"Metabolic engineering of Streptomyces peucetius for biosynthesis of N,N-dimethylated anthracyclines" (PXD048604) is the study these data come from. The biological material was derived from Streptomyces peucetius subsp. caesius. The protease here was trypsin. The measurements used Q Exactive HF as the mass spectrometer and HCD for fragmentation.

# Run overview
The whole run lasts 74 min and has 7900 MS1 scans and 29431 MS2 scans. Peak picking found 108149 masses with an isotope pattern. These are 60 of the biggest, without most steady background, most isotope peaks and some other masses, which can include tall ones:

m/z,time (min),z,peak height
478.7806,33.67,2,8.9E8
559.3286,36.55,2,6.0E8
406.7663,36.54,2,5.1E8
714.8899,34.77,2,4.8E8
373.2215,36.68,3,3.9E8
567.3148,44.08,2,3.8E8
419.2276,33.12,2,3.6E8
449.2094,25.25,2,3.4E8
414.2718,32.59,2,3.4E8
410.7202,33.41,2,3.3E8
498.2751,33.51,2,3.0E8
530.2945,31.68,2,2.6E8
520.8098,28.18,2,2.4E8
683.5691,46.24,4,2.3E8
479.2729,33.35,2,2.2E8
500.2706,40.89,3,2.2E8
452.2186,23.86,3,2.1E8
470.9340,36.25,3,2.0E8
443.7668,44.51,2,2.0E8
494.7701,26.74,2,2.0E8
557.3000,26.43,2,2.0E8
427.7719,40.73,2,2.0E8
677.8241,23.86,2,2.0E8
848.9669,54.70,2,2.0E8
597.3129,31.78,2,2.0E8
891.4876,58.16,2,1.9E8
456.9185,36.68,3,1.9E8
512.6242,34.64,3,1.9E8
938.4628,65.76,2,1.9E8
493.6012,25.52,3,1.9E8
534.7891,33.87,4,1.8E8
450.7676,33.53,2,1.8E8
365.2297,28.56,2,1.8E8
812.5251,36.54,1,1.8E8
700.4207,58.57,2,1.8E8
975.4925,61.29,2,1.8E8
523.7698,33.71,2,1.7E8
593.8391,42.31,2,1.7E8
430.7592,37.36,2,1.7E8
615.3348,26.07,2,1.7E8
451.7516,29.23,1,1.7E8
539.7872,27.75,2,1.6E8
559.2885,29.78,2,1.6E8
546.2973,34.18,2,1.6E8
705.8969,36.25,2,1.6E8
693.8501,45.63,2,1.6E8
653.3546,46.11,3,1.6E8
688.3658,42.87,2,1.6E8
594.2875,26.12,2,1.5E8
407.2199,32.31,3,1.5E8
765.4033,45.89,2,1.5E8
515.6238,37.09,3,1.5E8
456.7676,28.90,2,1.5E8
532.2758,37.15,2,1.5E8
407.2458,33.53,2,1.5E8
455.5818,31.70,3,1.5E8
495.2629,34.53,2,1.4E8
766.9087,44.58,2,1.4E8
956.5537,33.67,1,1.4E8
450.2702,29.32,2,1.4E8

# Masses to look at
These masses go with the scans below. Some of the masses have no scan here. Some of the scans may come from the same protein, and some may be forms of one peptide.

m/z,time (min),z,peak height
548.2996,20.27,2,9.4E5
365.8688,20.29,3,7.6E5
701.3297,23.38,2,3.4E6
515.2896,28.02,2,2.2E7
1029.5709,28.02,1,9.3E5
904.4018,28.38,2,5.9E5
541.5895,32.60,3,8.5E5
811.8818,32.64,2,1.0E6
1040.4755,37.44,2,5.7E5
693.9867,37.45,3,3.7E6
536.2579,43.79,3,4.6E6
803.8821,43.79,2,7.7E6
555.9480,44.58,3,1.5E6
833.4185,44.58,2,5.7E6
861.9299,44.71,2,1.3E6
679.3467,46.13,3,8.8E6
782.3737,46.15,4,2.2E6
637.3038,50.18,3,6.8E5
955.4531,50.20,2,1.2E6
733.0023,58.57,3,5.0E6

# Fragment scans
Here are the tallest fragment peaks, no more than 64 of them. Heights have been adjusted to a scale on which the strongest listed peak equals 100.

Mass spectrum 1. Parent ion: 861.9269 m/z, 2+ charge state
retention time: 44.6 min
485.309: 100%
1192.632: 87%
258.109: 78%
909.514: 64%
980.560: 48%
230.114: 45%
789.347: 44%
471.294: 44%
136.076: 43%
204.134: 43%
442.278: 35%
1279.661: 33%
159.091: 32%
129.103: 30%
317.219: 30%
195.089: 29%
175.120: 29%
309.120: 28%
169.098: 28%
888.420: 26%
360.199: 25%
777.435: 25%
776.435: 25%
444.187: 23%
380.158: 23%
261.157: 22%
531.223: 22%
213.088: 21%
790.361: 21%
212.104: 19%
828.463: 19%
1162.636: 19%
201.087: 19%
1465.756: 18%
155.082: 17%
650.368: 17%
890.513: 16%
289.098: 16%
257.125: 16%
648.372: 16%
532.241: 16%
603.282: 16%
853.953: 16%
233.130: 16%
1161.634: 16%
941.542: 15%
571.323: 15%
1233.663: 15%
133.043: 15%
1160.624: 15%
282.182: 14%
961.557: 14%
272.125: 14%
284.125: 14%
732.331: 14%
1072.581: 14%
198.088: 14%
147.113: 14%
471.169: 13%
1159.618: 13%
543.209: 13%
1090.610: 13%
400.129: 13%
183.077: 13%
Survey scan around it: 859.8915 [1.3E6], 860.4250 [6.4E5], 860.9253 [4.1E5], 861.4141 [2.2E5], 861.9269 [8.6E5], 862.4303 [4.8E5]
Peptide call: (cam)-AEWSPDAPAAVEPIGR
Probability: 0.65
Other possibilities: AE(cam)WSPDAPAAVEPIGR [0.05]
Positional isomers that this scan does not fully resolve.
Matched peaks (top candidate):
485.309: 100% (?)
1192.632: 87% (y12)
258.109: 78% (b2)
909.514: 64% (y9)
980.560: 48% (y10)
230.114: 45% (a2)
789.347: 44% (?)
471.294: 44% (?)
136.076: 43% (?)
204.134: 43% (?)
442.278: 35% (y4)
1279.661: 33% (y13)
159.091: 32% (immonium W)
129.103: 30% (?)
317.219: 30% (?)
195.089: 29% (?)
175.120: 29% (y1)
309.120: 28% (?)
169.098: 28% (?)
888.420: 26% (?)
360.199: 25% (?)
777.435: 25% (?)
776.435: 25% (?)
444.187: 23% (b3)
380.158: 23% (?)
261.157: 22% (?)
531.223: 22% (b4)
213.088: 21% (?)
790.361: 21% (?)
212.104: 19% (?)
828.463: 19% (?)
1162.636: 19% (?)
201.087: 19% (?)
1465.756: 18% (y14)
155.082: 17% (?)
650.368: 17% (?)
890.513: 16% (?)
289.098: 16% (?)
257.125: 16% (?)
648.372: 16% (?)
532.241: 16% (?)
603.282: 16% (?)
853.953: 16% (?)
233.130: 16% (?)
1161.634: 16% (?)
941.542: 15% (?)
571.323: 15% (y5)
1233.663: 15% (?)
133.043: 15% (?)
1160.624: 15% (?)
282.182: 14% (?)
961.557: 14% (?)
272.125: 14% (?)
284.125: 14% (internal-PDA)
732.331: 14% (?)
1072.581: 14% (?)
198.088: 14% (?)
147.113: 14% (?)
471.169: 13% (?)
1159.618: 13% (?)
543.209: 13% (?)
1090.610: 13% (?)
400.129: 13% (?)
183.077: 13% (?)

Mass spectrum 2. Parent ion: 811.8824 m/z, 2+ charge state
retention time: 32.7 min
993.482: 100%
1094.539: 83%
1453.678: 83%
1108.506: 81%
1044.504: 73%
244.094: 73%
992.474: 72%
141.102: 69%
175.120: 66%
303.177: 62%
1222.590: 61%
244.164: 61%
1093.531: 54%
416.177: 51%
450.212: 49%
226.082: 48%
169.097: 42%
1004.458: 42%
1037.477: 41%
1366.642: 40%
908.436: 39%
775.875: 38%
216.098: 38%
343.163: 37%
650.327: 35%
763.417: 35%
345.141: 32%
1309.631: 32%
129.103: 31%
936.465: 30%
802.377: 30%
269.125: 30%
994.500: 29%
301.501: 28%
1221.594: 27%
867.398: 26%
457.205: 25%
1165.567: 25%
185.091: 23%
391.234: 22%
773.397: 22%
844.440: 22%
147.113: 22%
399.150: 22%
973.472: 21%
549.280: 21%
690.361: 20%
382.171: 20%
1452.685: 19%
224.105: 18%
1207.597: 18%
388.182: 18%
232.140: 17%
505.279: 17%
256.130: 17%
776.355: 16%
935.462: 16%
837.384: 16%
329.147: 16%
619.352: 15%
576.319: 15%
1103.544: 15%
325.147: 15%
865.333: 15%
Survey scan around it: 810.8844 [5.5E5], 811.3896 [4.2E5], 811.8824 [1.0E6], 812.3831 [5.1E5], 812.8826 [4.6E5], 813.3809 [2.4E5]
Peptide call: ATNEVAEAM(ox)NANFPK
Probability: 0.99
Matched peaks:
993.482: 100% (?)
1094.539: 83% (?)
1453.678: 83% (?)
1108.506: 81% (y10)
1044.504: 73% (?)
244.094: 73% (?)
992.474: 72% (?)
141.102: 69% (?)
175.120: 66% (?)
303.177: 62% (?)
1222.590: 61% (?)
244.164: 61% (y2)
1093.531: 54% (?)
416.177: 51% (b4)
450.212: 49% (?)
226.082: 48% (?)
169.097: 42% (?)
1004.458: 42% (?)
1037.477: 41% (y9)
1366.642: 40% (?)
908.436: 39% (y8)
775.875: 38% (?)
216.098: 38% (?)
343.163: 37% (internal-NEV)
650.327: 35% (?)
763.417: 35% (?)
345.141: 32% (internal-TNE)
1309.631: 32% (?)
129.103: 31% (y1-18)
936.465: 30% (?)
802.377: 30% (?)
269.125: 30% (b3-18)
994.500: 29% (?)
301.501: 28% (?)
1221.594: 27% (?)
867.398: 26% (?)
457.205: 25% (?)
1165.567: 25% (?)
185.091: 23% (?)
391.234: 22% (y3)
773.397: 22% (y7-64)
844.440: 22% (y8-64)
147.113: 22% (y1)
399.150: 22% (b4-17)
973.472: 21% (y9-64)
549.280: 21% (?)
690.361: 20% (y6)
382.171: 20% (?)
1452.685: 19% (?)
224.105: 18% (?)
1207.597: 18% (y11)
388.182: 18% (a4)
232.140: 17% (?)
505.279: 17% (y4)
256.130: 17% (?)
776.355: 16% (y14(2+))
935.462: 16% (?)
837.384: 16% (y7)
329.147: 16% (?)
619.352: 15% (?)
576.319: 15% (y5)
1103.544: 15% (?)
325.147: 15% (?)
865.333: 15% (?)

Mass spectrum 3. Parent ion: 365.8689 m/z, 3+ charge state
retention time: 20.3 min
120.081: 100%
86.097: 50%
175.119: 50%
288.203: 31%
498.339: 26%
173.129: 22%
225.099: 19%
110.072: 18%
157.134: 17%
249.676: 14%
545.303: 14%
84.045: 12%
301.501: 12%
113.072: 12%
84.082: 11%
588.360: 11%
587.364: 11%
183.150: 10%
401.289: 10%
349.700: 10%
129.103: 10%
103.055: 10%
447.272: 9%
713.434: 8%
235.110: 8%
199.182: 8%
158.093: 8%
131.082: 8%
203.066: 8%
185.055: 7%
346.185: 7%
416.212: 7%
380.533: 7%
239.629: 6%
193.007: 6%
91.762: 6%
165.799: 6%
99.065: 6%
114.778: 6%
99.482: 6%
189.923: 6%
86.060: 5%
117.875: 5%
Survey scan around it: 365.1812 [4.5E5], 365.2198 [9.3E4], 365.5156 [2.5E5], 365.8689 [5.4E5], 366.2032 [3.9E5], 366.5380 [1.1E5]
Peptide call: GTSHSQPIIR
Probability: 0.99
Matched peaks:
120.081: 100% (?)
86.097: 50% (immonium L/I)
175.119: 50% (y1)
288.203: 31% (y2)
498.339: 26% (y4)
173.129: 22% (?)
225.099: 19% (?)
110.072: 18% (immonium H)
157.134: 17% (?)
249.676: 14% (y4(2+))
545.303: 14% (?)
84.045: 12% (immonium Q-17)
301.501: 12% (?)
113.072: 12% (?)
84.082: 11% (?)
588.360: 11% (?)
587.364: 11% (?)
183.150: 10% (?)
401.289: 10% (y3)
349.700: 10% (?)
129.103: 10% (?)
103.055: 10% (?)
447.272: 9% (?)
713.434: 8% (y6)
235.110: 8% (?)
199.182: 8% (?)
158.093: 8% (y1-17)
131.082: 8% (a2)
203.066: 8% (?)
185.055: 7% (?)
346.185: 7% (?)
416.212: 7% (?)
380.533: 7% (?)
239.629: 6% (?)
193.007: 6% (?)
91.762: 6% (?)
165.799: 6% (?)
99.065: 6% (?)
114.778: 6% (?)
99.482: 6% (?)
189.923: 6% (?)
86.060: 5% (?)
117.875: 5% (?)

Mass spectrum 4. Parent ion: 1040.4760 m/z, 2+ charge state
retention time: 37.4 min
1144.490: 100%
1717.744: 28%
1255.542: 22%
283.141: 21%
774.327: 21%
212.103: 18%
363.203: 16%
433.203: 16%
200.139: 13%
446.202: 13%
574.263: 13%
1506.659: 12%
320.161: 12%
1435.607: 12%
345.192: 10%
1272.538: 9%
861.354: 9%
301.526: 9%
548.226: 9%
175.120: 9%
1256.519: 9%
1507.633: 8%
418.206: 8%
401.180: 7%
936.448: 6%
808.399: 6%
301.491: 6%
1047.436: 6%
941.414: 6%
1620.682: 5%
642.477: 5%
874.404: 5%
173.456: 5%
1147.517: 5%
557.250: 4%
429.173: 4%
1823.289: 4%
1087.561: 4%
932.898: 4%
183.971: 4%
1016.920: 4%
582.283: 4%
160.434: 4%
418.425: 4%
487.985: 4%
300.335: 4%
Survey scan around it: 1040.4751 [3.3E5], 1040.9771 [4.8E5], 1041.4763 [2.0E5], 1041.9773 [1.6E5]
Peptide call: AKYPNAYQPWSPEDEER
Probability: 0.99
Matched peaks:
1144.490: 100% (y9)
1717.744: 28% (y14)
1255.542: 22% (?)
283.141: 21% (internal-PNA)
774.327: 21% (y6)
212.103: 18% (internal-PN)
363.203: 16% (b3)
433.203: 16% (y3)
200.139: 13% (b2)
446.202: 13% (internal-YPNA)
574.263: 13% (internal-PNAYQ)
1506.659: 12% (y12)
320.161: 12% (?)
1435.607: 12% (y11)
345.192: 10% (b3-18)
1272.538: 9% (y10)
861.354: 9% (y7)
301.526: 9% (?)
548.226: 9% (y4)
175.120: 9% (y1)
1256.519: 9% (?)
1507.633: 8% (?)
418.206: 8% (?)
401.180: 7% (?)
936.448: 6% (b8)
808.399: 6% (b7)
301.491: 6% (?)
1047.436: 6% (y8)
941.414: 6% (?)
1620.682: 5% (y13)
642.477: 5% (?)
874.404: 5% (?)
173.456: 5% (?)
1147.517: 5% (?)
557.250: 4% (?)
429.173: 4% (?)
1823.289: 4% (?)
1087.561: 4% (?)
932.898: 4% (?)
183.971: 4% (?)
1016.920: 4% (?)
582.283: 4% (?)
160.434: 4% (?)
418.425: 4% (?)
487.985: 4% (?)
300.335: 4% (?)

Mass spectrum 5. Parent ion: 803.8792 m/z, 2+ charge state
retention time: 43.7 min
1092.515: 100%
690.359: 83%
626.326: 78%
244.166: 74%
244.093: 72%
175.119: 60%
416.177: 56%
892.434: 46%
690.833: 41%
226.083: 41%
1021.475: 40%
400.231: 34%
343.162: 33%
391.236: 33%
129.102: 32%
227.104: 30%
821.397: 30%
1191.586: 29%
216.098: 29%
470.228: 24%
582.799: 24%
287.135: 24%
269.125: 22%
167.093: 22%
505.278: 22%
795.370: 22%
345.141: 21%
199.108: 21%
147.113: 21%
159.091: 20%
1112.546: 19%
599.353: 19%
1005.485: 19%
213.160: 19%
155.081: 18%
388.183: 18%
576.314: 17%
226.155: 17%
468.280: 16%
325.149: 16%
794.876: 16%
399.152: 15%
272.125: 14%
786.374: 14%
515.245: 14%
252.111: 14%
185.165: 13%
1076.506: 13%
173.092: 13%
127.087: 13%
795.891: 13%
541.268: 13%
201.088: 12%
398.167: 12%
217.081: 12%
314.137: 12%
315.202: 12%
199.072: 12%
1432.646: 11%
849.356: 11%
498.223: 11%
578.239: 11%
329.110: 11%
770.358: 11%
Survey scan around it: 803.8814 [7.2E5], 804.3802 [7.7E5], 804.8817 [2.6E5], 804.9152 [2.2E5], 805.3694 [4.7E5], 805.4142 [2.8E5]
Relative to scan 2, this peptide measures about 16.01 Da lighter. Shared peaks include scan 2's b4, y1, y2, y3, y4, y5 and y6. Shifted by that mass: scan 2's y7 to 821.40, y8 to 892.43, y9 to 1021.48, y10 to 1092.52, y11 to 1191.59.
Peptide call: ATNEVAEAMNANFPK
Probability: 0.99
Matched peaks:
1092.515: 100% (y10)
690.359: 83% (y6)
626.326: 78% (?)
244.166: 74% (y2)
244.093: 72% (internal-NE)
175.119: 60% (?)
416.177: 56% (b4)
892.434: 46% (y8)
690.833: 41% (?)
226.083: 41% (internal-NE-18)
1021.475: 40% (y9)
400.231: 34% (?)
343.162: 33% (internal-NEV)
391.236: 33% (y3)
129.102: 32% (y1-18)
227.104: 30% (?)
821.397: 30% (y7)
1191.586: 29% (y11)
216.098: 29% (internal-TN)
470.228: 24% (?)
582.799: 24% (?)
287.135: 24% (b3)
269.125: 22% (b3-18)
167.093: 22% (?)
505.278: 22% (y4)
795.370: 22% (parent-17(2+))
345.141: 21% (internal-TNE)
199.108: 21% (?)
147.113: 21% (y1)
159.091: 20% (?)
1112.546: 19% (?)
599.353: 19% (?)
1005.485: 19% (?)
213.160: 19% (?)
155.081: 18% (b2-18)
388.183: 18% (a4)
576.314: 17% (y5)
226.155: 17% (y2-18)
468.280: 16% (?)
325.149: 16% (internal-NEV-18)
794.876: 16% (parent-18(2+))
399.152: 15% (b4-17)
272.125: 14% (internal-AEA)
786.374: 14% (?)
515.245: 14% (b5)
252.111: 14% (?)
185.165: 13% (?)
1076.506: 13% (?)
173.092: 13% (b2)
127.087: 13% (?)
795.891: 13% (?)
541.268: 13% (?)
201.088: 12% (internal-AE)
398.167: 12% (b4-18)
217.081: 12% (?)
314.137: 12% (?)
315.202: 12% (?)
199.072: 12% (?)
1432.646: 11% (?)
849.356: 11% (?)
498.223: 11% (b5-17)
578.239: 11% (?)
329.110: 11% (?)
770.358: 11% (?)

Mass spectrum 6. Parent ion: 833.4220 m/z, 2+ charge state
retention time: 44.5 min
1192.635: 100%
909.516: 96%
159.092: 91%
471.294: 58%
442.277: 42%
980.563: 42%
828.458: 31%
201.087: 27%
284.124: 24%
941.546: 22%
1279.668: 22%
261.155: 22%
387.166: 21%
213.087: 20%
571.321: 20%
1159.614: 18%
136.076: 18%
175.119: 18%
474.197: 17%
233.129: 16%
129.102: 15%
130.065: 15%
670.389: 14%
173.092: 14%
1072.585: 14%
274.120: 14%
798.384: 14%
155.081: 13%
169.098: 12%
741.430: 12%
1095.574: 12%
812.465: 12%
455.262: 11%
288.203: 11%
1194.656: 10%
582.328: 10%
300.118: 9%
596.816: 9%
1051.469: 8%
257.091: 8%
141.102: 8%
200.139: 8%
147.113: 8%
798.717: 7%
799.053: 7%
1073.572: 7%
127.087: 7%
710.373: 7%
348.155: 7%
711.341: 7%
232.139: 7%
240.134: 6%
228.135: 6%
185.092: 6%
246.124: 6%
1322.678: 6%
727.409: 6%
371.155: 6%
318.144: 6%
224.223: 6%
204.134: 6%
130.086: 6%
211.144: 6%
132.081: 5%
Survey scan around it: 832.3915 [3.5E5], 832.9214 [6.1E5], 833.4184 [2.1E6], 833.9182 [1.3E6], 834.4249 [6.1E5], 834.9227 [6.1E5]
Peptide call: AEWSPDAPAAVEPIGR
Probability: 0.90
Matched peaks:
1192.635: 100% (y12)
909.516: 96% (y9)
159.092: 91% (immonium W)
471.294: 58% (?)
442.277: 42% (y4)
980.563: 42% (y10)
828.458: 31% (?)
201.087: 27% (b2)
284.124: 24% (internal-PDA)
941.546: 22% (?)
1279.668: 22% (y13)
261.155: 22% (?)
387.166: 21% (b3)
213.087: 20% (internal-PD)
571.321: 20% (y5)
1159.614: 18% (?)
136.076: 18% (?)
175.119: 18% (y1)
474.197: 17% (b4)
233.129: 16% (?)
129.102: 15% (?)
130.065: 15% (?)
670.389: 14% (y6)
173.092: 14% (a2)
1072.585: 14% (?)
274.120: 14% (internal-WS)
798.384: 14% (?)
155.081: 13% (?)
169.098: 12% (internal-AP)
741.430: 12% (y7)
1095.574: 12% (y11)
812.465: 12% (y8)
455.262: 11% (y9(2+))
288.203: 11% (?)
1194.656: 10% (?)
582.328: 10% (?)
300.118: 9% (internal-SPD)
596.816: 9% (y12(2+))
1051.469: 8% (?)
257.091: 8% (?)
141.102: 8% (internal-AP-28)
200.139: 8% (?)
147.113: 8% (?)
798.717: 7% (?)
799.053: 7% (?)
1073.572: 7% (?)
127.087: 7% (?)
710.373: 7% (?)
348.155: 7% (?)
711.341: 7% (?)
232.139: 7% (y2)
240.134: 6% (internal-APA)
228.135: 6% (?)
185.092: 6% (internal-SP)
246.124: 6% (internal-WS-28)
1322.678: 6% (?)
727.409: 6% (?)
371.155: 6% (internal-SPDA)
318.144: 6% (?)
224.223: 6% (?)
204.134: 6% (?)
130.086: 6% (?)
211.144: 6% (internal-PI)
132.081: 5% (?)

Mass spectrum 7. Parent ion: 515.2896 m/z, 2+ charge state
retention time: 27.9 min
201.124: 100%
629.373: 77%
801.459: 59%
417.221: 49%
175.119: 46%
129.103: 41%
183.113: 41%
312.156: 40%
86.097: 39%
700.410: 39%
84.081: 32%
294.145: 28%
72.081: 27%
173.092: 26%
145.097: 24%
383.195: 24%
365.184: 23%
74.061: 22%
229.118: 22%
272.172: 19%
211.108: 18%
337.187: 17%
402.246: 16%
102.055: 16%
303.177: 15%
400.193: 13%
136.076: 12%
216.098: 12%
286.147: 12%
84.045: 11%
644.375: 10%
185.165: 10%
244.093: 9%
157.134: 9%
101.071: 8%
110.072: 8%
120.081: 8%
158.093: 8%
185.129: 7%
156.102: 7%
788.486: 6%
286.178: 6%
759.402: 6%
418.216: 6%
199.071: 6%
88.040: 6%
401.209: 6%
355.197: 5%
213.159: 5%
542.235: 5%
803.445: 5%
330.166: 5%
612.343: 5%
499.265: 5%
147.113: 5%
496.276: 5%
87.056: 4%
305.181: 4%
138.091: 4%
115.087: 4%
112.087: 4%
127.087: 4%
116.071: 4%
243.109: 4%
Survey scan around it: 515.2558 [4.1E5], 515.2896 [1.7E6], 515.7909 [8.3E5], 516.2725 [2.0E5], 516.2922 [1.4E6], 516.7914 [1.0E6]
Peptide call: EVTALVNQR
Probability: 0.99
Matched peaks:
201.124: 100% (a2)
629.373: 77% (y5)
801.459: 59% (y7)
417.221: 49% (y3)
175.119: 46% (y1)
129.103: 41% (?)
183.113: 41% (?)
312.156: 40% (b3-18)
86.097: 39% (immonium L/I)
700.410: 39% (y6)
84.081: 32% (?)
294.145: 28% (?)
72.081: 27% (immonium V)
173.092: 26% (internal-TA)
145.097: 24% (internal-TA-28)
383.195: 24% (b4-18)
365.184: 23% (?)
74.061: 22% (immonium T)
229.118: 22% (b2)
272.172: 19% (?)
211.108: 18% (b2-18)
337.187: 17% (?)
402.246: 16% (?)
102.055: 16% (a1)
303.177: 15% (y2)
400.193: 13% (y3-17)
136.076: 12% (?)
216.098: 12% (?)
286.147: 12% (?)
84.045: 11% (immonium E-18)
644.375: 10% (?)
185.165: 10% (internal-LV-28)
244.093: 9% (?)
157.134: 9% (internal-AL-28)
101.071: 8% (immonium Q)
110.072: 8% (?)
120.081: 8% (?)
158.093: 8% (y1-17)
185.129: 7% (internal-AL)
156.102: 7% (?)
788.486: 6% (?)
286.178: 6% (internal-TAL)
759.402: 6% (?)
418.216: 6% (?)
199.071: 6% (?)
88.040: 6% (?)
401.209: 6% (?)
355.197: 5% (?)
213.159: 5% (internal-LV)
542.235: 5% (?)
803.445: 5% (?)
330.166: 5% (b3)
612.343: 5% (y5-17)
499.265: 5% (y4-17)
147.113: 5% (?)
496.276: 5% (b5-18)
87.056: 4% (immonium N)
305.181: 4% (?)
138.091: 4% (?)
115.087: 4% (?)
112.087: 4% (immonium R-17)
127.087: 4% (?)
116.071: 4% (?)
243.109: 4% (internal-NQ)

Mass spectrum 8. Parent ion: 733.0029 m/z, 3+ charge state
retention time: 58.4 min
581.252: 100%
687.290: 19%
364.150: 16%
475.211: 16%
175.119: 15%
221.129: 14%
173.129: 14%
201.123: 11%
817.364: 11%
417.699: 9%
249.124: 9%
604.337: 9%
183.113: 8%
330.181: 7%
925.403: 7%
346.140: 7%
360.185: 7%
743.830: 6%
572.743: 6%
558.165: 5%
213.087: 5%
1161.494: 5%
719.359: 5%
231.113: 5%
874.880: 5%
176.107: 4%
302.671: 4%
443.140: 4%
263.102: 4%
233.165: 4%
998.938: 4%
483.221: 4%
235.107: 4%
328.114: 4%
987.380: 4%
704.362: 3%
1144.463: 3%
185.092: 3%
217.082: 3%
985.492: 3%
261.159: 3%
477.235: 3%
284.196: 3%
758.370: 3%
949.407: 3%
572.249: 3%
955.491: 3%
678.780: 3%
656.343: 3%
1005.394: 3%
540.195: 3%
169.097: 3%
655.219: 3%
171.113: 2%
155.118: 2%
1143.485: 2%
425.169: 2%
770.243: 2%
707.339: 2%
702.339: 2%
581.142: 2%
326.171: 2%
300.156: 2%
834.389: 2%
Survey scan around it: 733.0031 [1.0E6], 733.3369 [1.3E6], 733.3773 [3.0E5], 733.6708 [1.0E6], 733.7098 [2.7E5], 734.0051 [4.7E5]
Peptide call: VTFTDFLPDPDDDDC(cam)LRR
Probability: 0.99
Matched peaks:
581.252: 100% (y9(2+))
687.290: 19% (y11(2+))
364.150: 16% (internal-FTD)
475.211: 16% (y7(2+))
175.119: 15% (y1)
221.129: 14% (internal-TF-28)
173.129: 14% (a2)
201.123: 11% (b2)
817.364: 11% (y13(2+))
417.699: 9% (y6(2+))
249.124: 9% (internal-TF)
604.337: 9% (y4)
183.113: 8% (b2-18)
330.181: 7% (b3-18)
925.403: 7% (y15(2+))
346.140: 7% (internal-FTD-18)
360.185: 7% (y5(2+))
743.830: 6% (y12(2+))
572.743: 6% (y9-17(2+))
558.165: 5% (internal-PDDDD)
213.087: 5% (internal-PD)
1161.494: 5% (y9)
719.359: 5% (y5)
231.113: 5% (internal-TF-18)
874.880: 5% (y14(2+))
176.107: 4% (?)
302.671: 4% (y4(2+))
443.140: 4% (internal-DPDD)
263.102: 4% (internal-DF)
233.165: 4% (internal-FL-28)
998.938: 4% (y16(2+))
483.221: 4% (?)
235.107: 4% (internal-DF-28)
328.114: 4% (internal-DPD)
987.380: 4% (?)
704.362: 3% (?)
1144.463: 3% (y9-17)
185.092: 3% (internal-PD-28)
217.082: 3% (internal-TD)
985.492: 3% (?)
261.159: 3% (internal-FL)
477.235: 3% (internal-TDFL)
284.196: 3% (?)
758.370: 3% (?)
949.407: 3% (y7)
572.249: 3% (y9-18(2+))
955.491: 3% (?)
678.780: 3% (y11-17(2+))
656.343: 3% (?)
1005.394: 3% (?)
540.195: 3% (internal-PDPDD)
169.097: 3% (?)
655.219: 3% (internal-PDPDDD)
171.113: 2% (?)
155.118: 2% (?)
1143.485: 2% (y9-18)
425.169: 2% (internal-PDPD)
770.243: 2% (?)
707.339: 2% (?)
702.339: 2% (y5-17)
581.142: 2% (?)
326.171: 2% (internal-LPD)
300.156: 2% (?)
834.389: 2% (y6)

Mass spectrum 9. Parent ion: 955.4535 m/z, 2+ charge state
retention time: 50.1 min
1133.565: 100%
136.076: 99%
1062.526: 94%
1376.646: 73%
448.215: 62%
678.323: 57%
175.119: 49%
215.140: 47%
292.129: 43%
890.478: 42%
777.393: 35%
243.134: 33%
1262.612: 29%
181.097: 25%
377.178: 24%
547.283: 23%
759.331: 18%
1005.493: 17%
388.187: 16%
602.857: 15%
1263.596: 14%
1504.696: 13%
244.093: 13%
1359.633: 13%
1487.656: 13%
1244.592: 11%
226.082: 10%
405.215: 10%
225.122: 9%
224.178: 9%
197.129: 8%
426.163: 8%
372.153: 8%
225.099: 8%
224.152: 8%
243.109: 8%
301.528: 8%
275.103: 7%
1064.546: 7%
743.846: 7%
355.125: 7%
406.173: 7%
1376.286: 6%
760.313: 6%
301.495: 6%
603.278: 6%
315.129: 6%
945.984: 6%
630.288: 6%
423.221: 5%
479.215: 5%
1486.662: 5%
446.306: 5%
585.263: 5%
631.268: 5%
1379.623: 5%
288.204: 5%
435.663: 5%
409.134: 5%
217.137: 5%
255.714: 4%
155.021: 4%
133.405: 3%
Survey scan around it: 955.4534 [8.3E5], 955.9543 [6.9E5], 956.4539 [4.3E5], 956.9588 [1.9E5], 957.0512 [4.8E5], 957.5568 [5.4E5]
Peptide call: ELYQNEAGDLVMVASDR
Probability: 0.99
Matched peaks:
1133.565: 100% (y11)
136.076: 99% (immonium Y)
1062.526: 94% (y10)
1376.646: 73% (y13)
448.215: 62% (y4)
678.323: 57% (y6)
175.119: 49% (y1)
215.140: 47% (a2)
292.129: 43% (internal-YQ)
890.478: 42% (y8)
777.393: 35% (y7)
243.134: 33% (b2)
1262.612: 29% (y12)
181.097: 25% (?)
377.178: 24% (y3)
547.283: 23% (y5)
759.331: 18% (b6-18)
1005.493: 17% (?)
388.187: 16% (b3-18)
602.857: 15% (?)
1263.596: 14% (?)
1504.696: 13% (y14)
244.093: 13% (internal-NE)
1359.633: 13% (y13-17)
1487.656: 13% (?)
1244.592: 11% (y12-18)
226.082: 10% (internal-NE-18)
405.215: 10% (internal-LYQ)
225.122: 9% (b2-18)
224.178: 9% (?)
197.129: 8% (?)
426.163: 8% (?)
372.153: 8% (internal-QNE)
225.099: 8% (?)
224.152: 8% (?)
243.109: 8% (internal-QN)
301.528: 8% (?)
275.103: 7% (?)
1064.546: 7% (?)
743.846: 7% (y14-18(2+))
355.125: 7% (?)
406.173: 7% (internal-YQN)
1376.286: 6% (?)
760.313: 6% (b6-17)
301.495: 6% (?)
603.278: 6% (?)
315.129: 6% (internal-NEA)
945.984: 6% (?)
630.288: 6% (b5-18)
423.221: 5% (?)
479.215: 5% (?)
1486.662: 5% (?)
446.306: 5% (?)
585.263: 5% (?)
631.268: 5% (b5-17)
1379.623: 5% (?)
288.204: 5% (?)
435.663: 5% (?)
409.134: 5% (?)
217.137: 5% (?)
255.714: 4% (?)
155.021: 4% (?)
133.405: 3% (?)

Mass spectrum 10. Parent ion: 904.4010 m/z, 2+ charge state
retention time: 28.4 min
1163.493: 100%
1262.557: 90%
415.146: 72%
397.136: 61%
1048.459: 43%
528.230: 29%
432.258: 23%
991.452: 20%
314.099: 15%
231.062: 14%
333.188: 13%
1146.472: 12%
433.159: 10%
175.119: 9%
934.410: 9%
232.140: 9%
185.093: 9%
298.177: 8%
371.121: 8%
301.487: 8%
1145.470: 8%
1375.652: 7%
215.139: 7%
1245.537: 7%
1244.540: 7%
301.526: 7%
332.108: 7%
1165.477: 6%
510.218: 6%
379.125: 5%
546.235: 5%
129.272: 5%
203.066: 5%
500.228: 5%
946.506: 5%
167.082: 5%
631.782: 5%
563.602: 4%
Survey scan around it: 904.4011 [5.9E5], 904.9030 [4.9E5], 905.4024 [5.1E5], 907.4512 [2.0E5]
Peptide call: DDTTIVDGGGNSEDVTGR
Probability: 0.99
Matched peaks:
1163.493: 100% (y12)
1262.557: 90% (y13)
415.146: 72% (b4-18)
397.136: 61% (?)
1048.459: 43% (y11)
528.230: 29% (b5-18)
432.258: 23% (y4)
991.452: 20% (y10)
314.099: 15% (b3-18)
231.062: 14% (b2)
333.188: 13% (y3)
1146.472: 12% (y12-17)
433.159: 10% (b4)
175.119: 9% (y1)
934.410: 9% (y9)
232.140: 9% (y2)
185.093: 9% (?)
298.177: 8% (?)
371.121: 8% (?)
301.487: 8% (?)
1145.470: 8% (y12-18)
1375.652: 7% (y14)
215.139: 7% (internal-TI)
1245.537: 7% (y13-17)
1244.540: 7% (y13-18)
301.526: 7% (?)
332.108: 7% (b3)
1165.477: 6% (?)
510.218: 6% (?)
379.125: 5% (?)
546.235: 5% (b5)
129.272: 5% (?)
203.066: 5% (a2)
500.228: 5% (?)
946.506: 5% (?)
167.082: 5% (?)
631.782: 5% (y13(2+))
563.602: 4% (?)

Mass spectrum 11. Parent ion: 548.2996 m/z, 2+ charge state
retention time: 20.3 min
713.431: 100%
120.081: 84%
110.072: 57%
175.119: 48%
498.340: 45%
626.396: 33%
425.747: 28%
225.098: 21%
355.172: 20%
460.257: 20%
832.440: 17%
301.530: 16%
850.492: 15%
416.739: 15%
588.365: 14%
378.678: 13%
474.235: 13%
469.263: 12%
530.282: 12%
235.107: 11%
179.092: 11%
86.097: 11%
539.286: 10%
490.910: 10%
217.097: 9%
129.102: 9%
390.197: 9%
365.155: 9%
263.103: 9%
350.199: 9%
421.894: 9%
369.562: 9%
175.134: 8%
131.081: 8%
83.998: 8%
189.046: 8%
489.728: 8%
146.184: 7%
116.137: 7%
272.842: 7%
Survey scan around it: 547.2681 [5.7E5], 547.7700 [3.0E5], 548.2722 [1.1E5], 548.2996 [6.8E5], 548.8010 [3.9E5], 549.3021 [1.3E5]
The same neutral mass as scan 3, at another charge and at about the same time. Shared peaks include that scan's y1, y4 and y6.
Peptide call: GTSHSQPIIR
Probability: 0.99
Matched peaks:
713.431: 100% (y6)
120.081: 84% (?)
110.072: 57% (immonium H)
175.119: 48% (y1)
498.340: 45% (y4)
626.396: 33% (y5)
425.747: 28% (y7(2+))
225.098: 21% (internal-SH)
355.172: 20% (?)
460.257: 20% (y8-18(2+))
832.440: 17% (?)
301.530: 16% (?)
850.492: 15% (y7)
416.739: 15% (y7-18(2+))
588.365: 14% (?)
378.678: 13% (?)
474.235: 13% (?)
469.263: 12% (y8(2+))
530.282: 12% (?)
235.107: 11% (?)
179.092: 11% (?)
86.097: 11% (immonium L/I)
539.286: 10% (parent-18(2+))
490.910: 10% (?)
217.097: 9% (?)
129.102: 9% (?)
390.197: 9% (?)
365.155: 9% (b4-18)
263.103: 9% (?)
350.199: 9% (?)
421.894: 9% (?)
369.562: 9% (?)
175.134: 8% (?)
131.081: 8% (a2)
83.998: 8% (?)
189.046: 8% (?)
489.728: 8% (?)
146.184: 7% (?)
116.137: 7% (?)
272.842: 7% (?)

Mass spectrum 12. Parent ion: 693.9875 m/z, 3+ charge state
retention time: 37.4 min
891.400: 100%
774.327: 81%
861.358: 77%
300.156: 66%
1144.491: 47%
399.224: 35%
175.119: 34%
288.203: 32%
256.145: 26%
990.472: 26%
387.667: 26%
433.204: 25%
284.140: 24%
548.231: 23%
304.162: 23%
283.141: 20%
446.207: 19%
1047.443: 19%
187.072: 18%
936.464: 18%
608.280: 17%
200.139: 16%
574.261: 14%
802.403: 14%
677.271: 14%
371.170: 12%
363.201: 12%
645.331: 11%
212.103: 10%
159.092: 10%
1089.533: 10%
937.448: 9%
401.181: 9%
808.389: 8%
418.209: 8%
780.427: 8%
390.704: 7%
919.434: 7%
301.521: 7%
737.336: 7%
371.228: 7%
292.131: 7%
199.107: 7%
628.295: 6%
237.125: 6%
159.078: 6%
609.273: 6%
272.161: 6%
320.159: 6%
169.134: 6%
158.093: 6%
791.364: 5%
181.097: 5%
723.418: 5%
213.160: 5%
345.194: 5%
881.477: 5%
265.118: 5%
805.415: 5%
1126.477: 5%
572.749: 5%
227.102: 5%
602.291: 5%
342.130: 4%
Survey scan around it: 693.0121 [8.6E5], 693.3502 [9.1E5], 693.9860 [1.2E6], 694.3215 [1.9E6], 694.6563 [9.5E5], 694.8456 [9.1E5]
The same neutral mass as scan 4, in a different charge state and at about the same time. Recurring here: scan 4's b8, y1, y3, y4, y6, y7, y8 and y9.
Peptide call: AKYPNAYQPWSPEDEER
Probability: 0.99
Matched peaks:
891.400: 100% (?)
774.327: 81% (y6)
861.358: 77% (y7)
300.156: 66% (?)
1144.491: 47% (y9)
399.224: 35% (?)
175.119: 34% (y1)
288.203: 32% (?)
256.145: 26% (internal-PW-28)
990.472: 26% (?)
387.667: 26% (y6(2+))
433.204: 25% (y3)
284.140: 24% (internal-PW)
548.231: 23% (y4)
304.162: 23% (y2)
283.141: 20% (internal-PNA)
446.207: 19% (?)
1047.443: 19% (y8)
187.072: 18% (?)
936.464: 18% (b8)
608.280: 17% (?)
200.139: 16% (b2)
574.261: 14% (internal-PNAYQ)
802.403: 14% (?)
677.271: 14% (y5)
371.170: 12% (internal-PWS)
363.201: 12% (b3)
645.331: 11% (b6)
212.103: 10% (internal-PN)
159.092: 10% (immonium W)
1089.533: 10% (?)
937.448: 9% (?)
401.181: 9% (?)
808.389: 8% (?)
418.209: 8% (?)
780.427: 8% (?)
390.704: 7% (?)
919.434: 7% (b8-17)
301.521: 7% (?)
737.336: 7% (?)
371.228: 7% (?)
292.131: 7% (internal-YQ)
199.107: 7% (internal-PE-28)
628.295: 6% (?)
237.125: 6% (?)
159.078: 6% (?)
609.273: 6% (?)
272.161: 6% (?)
320.159: 6% (?)
169.134: 6% (?)
158.093: 6% (y1-17)
791.364: 5% (?)
181.097: 5% (?)
723.418: 5% (?)
213.160: 5% (?)
345.194: 5% (b3-18)
881.477: 5% (?)
265.118: 5% (?)
805.415: 5% (?)
1126.477: 5% (y9-18)
572.749: 5% (y9(2+))
227.102: 5% (internal-PE)
602.291: 5% (?)
342.130: 4% (internal-PED)

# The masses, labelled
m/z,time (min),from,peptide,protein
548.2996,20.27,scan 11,GTSHSQPIIR,Uncharacterized protein (A0ABY6I883)
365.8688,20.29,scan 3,GTSHSQPIIR,Uncharacterized protein (A0ABY6I883)
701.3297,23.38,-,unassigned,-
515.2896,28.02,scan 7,EVTALVNQR,-
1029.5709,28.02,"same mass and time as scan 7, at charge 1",EVTALVNQR,-
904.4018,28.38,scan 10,DDTTIVDGGGNSEDVTGR,-
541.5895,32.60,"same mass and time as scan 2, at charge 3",ATNEVAEAM(ox)NANFPK,-
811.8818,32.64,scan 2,ATNEVAEAM(ox)NANFPK,-
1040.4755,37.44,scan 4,AKYPNAYQPWSPEDEER,Uncharacterized protein (A0ABY6I883)
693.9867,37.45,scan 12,AKYPNAYQPWSPEDEER,Uncharacterized protein (A0ABY6I883)
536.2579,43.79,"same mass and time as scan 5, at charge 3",ATNEVAEAMNANFPK,-
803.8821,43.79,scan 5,ATNEVAEAMNANFPK,-
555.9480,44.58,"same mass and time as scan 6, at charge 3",AEWSPDAPAAVEPIGR,-
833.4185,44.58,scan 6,AEWSPDAPAAVEPIGR,-
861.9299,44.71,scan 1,(cam)-AEWSPDAPAAVEPIGR (uncertain),-
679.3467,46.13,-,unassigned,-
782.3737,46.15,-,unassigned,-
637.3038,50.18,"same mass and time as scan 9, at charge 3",ELYQNEAGDLVMVASDR,-
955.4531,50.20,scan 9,ELYQNEAGDLVMVASDR,-
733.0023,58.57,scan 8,VTFTDFLPDPDDDDC(cam)LRR,Uncharacterized protein (A0ABY6I883)

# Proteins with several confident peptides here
- Scans 3, 4, 8, 11 and 12: 3 peptides of Uncharacterized protein (OGH68_18175, A0ABY6I883). These scans cover residues 2-29 and 85-101 of its 147 residues.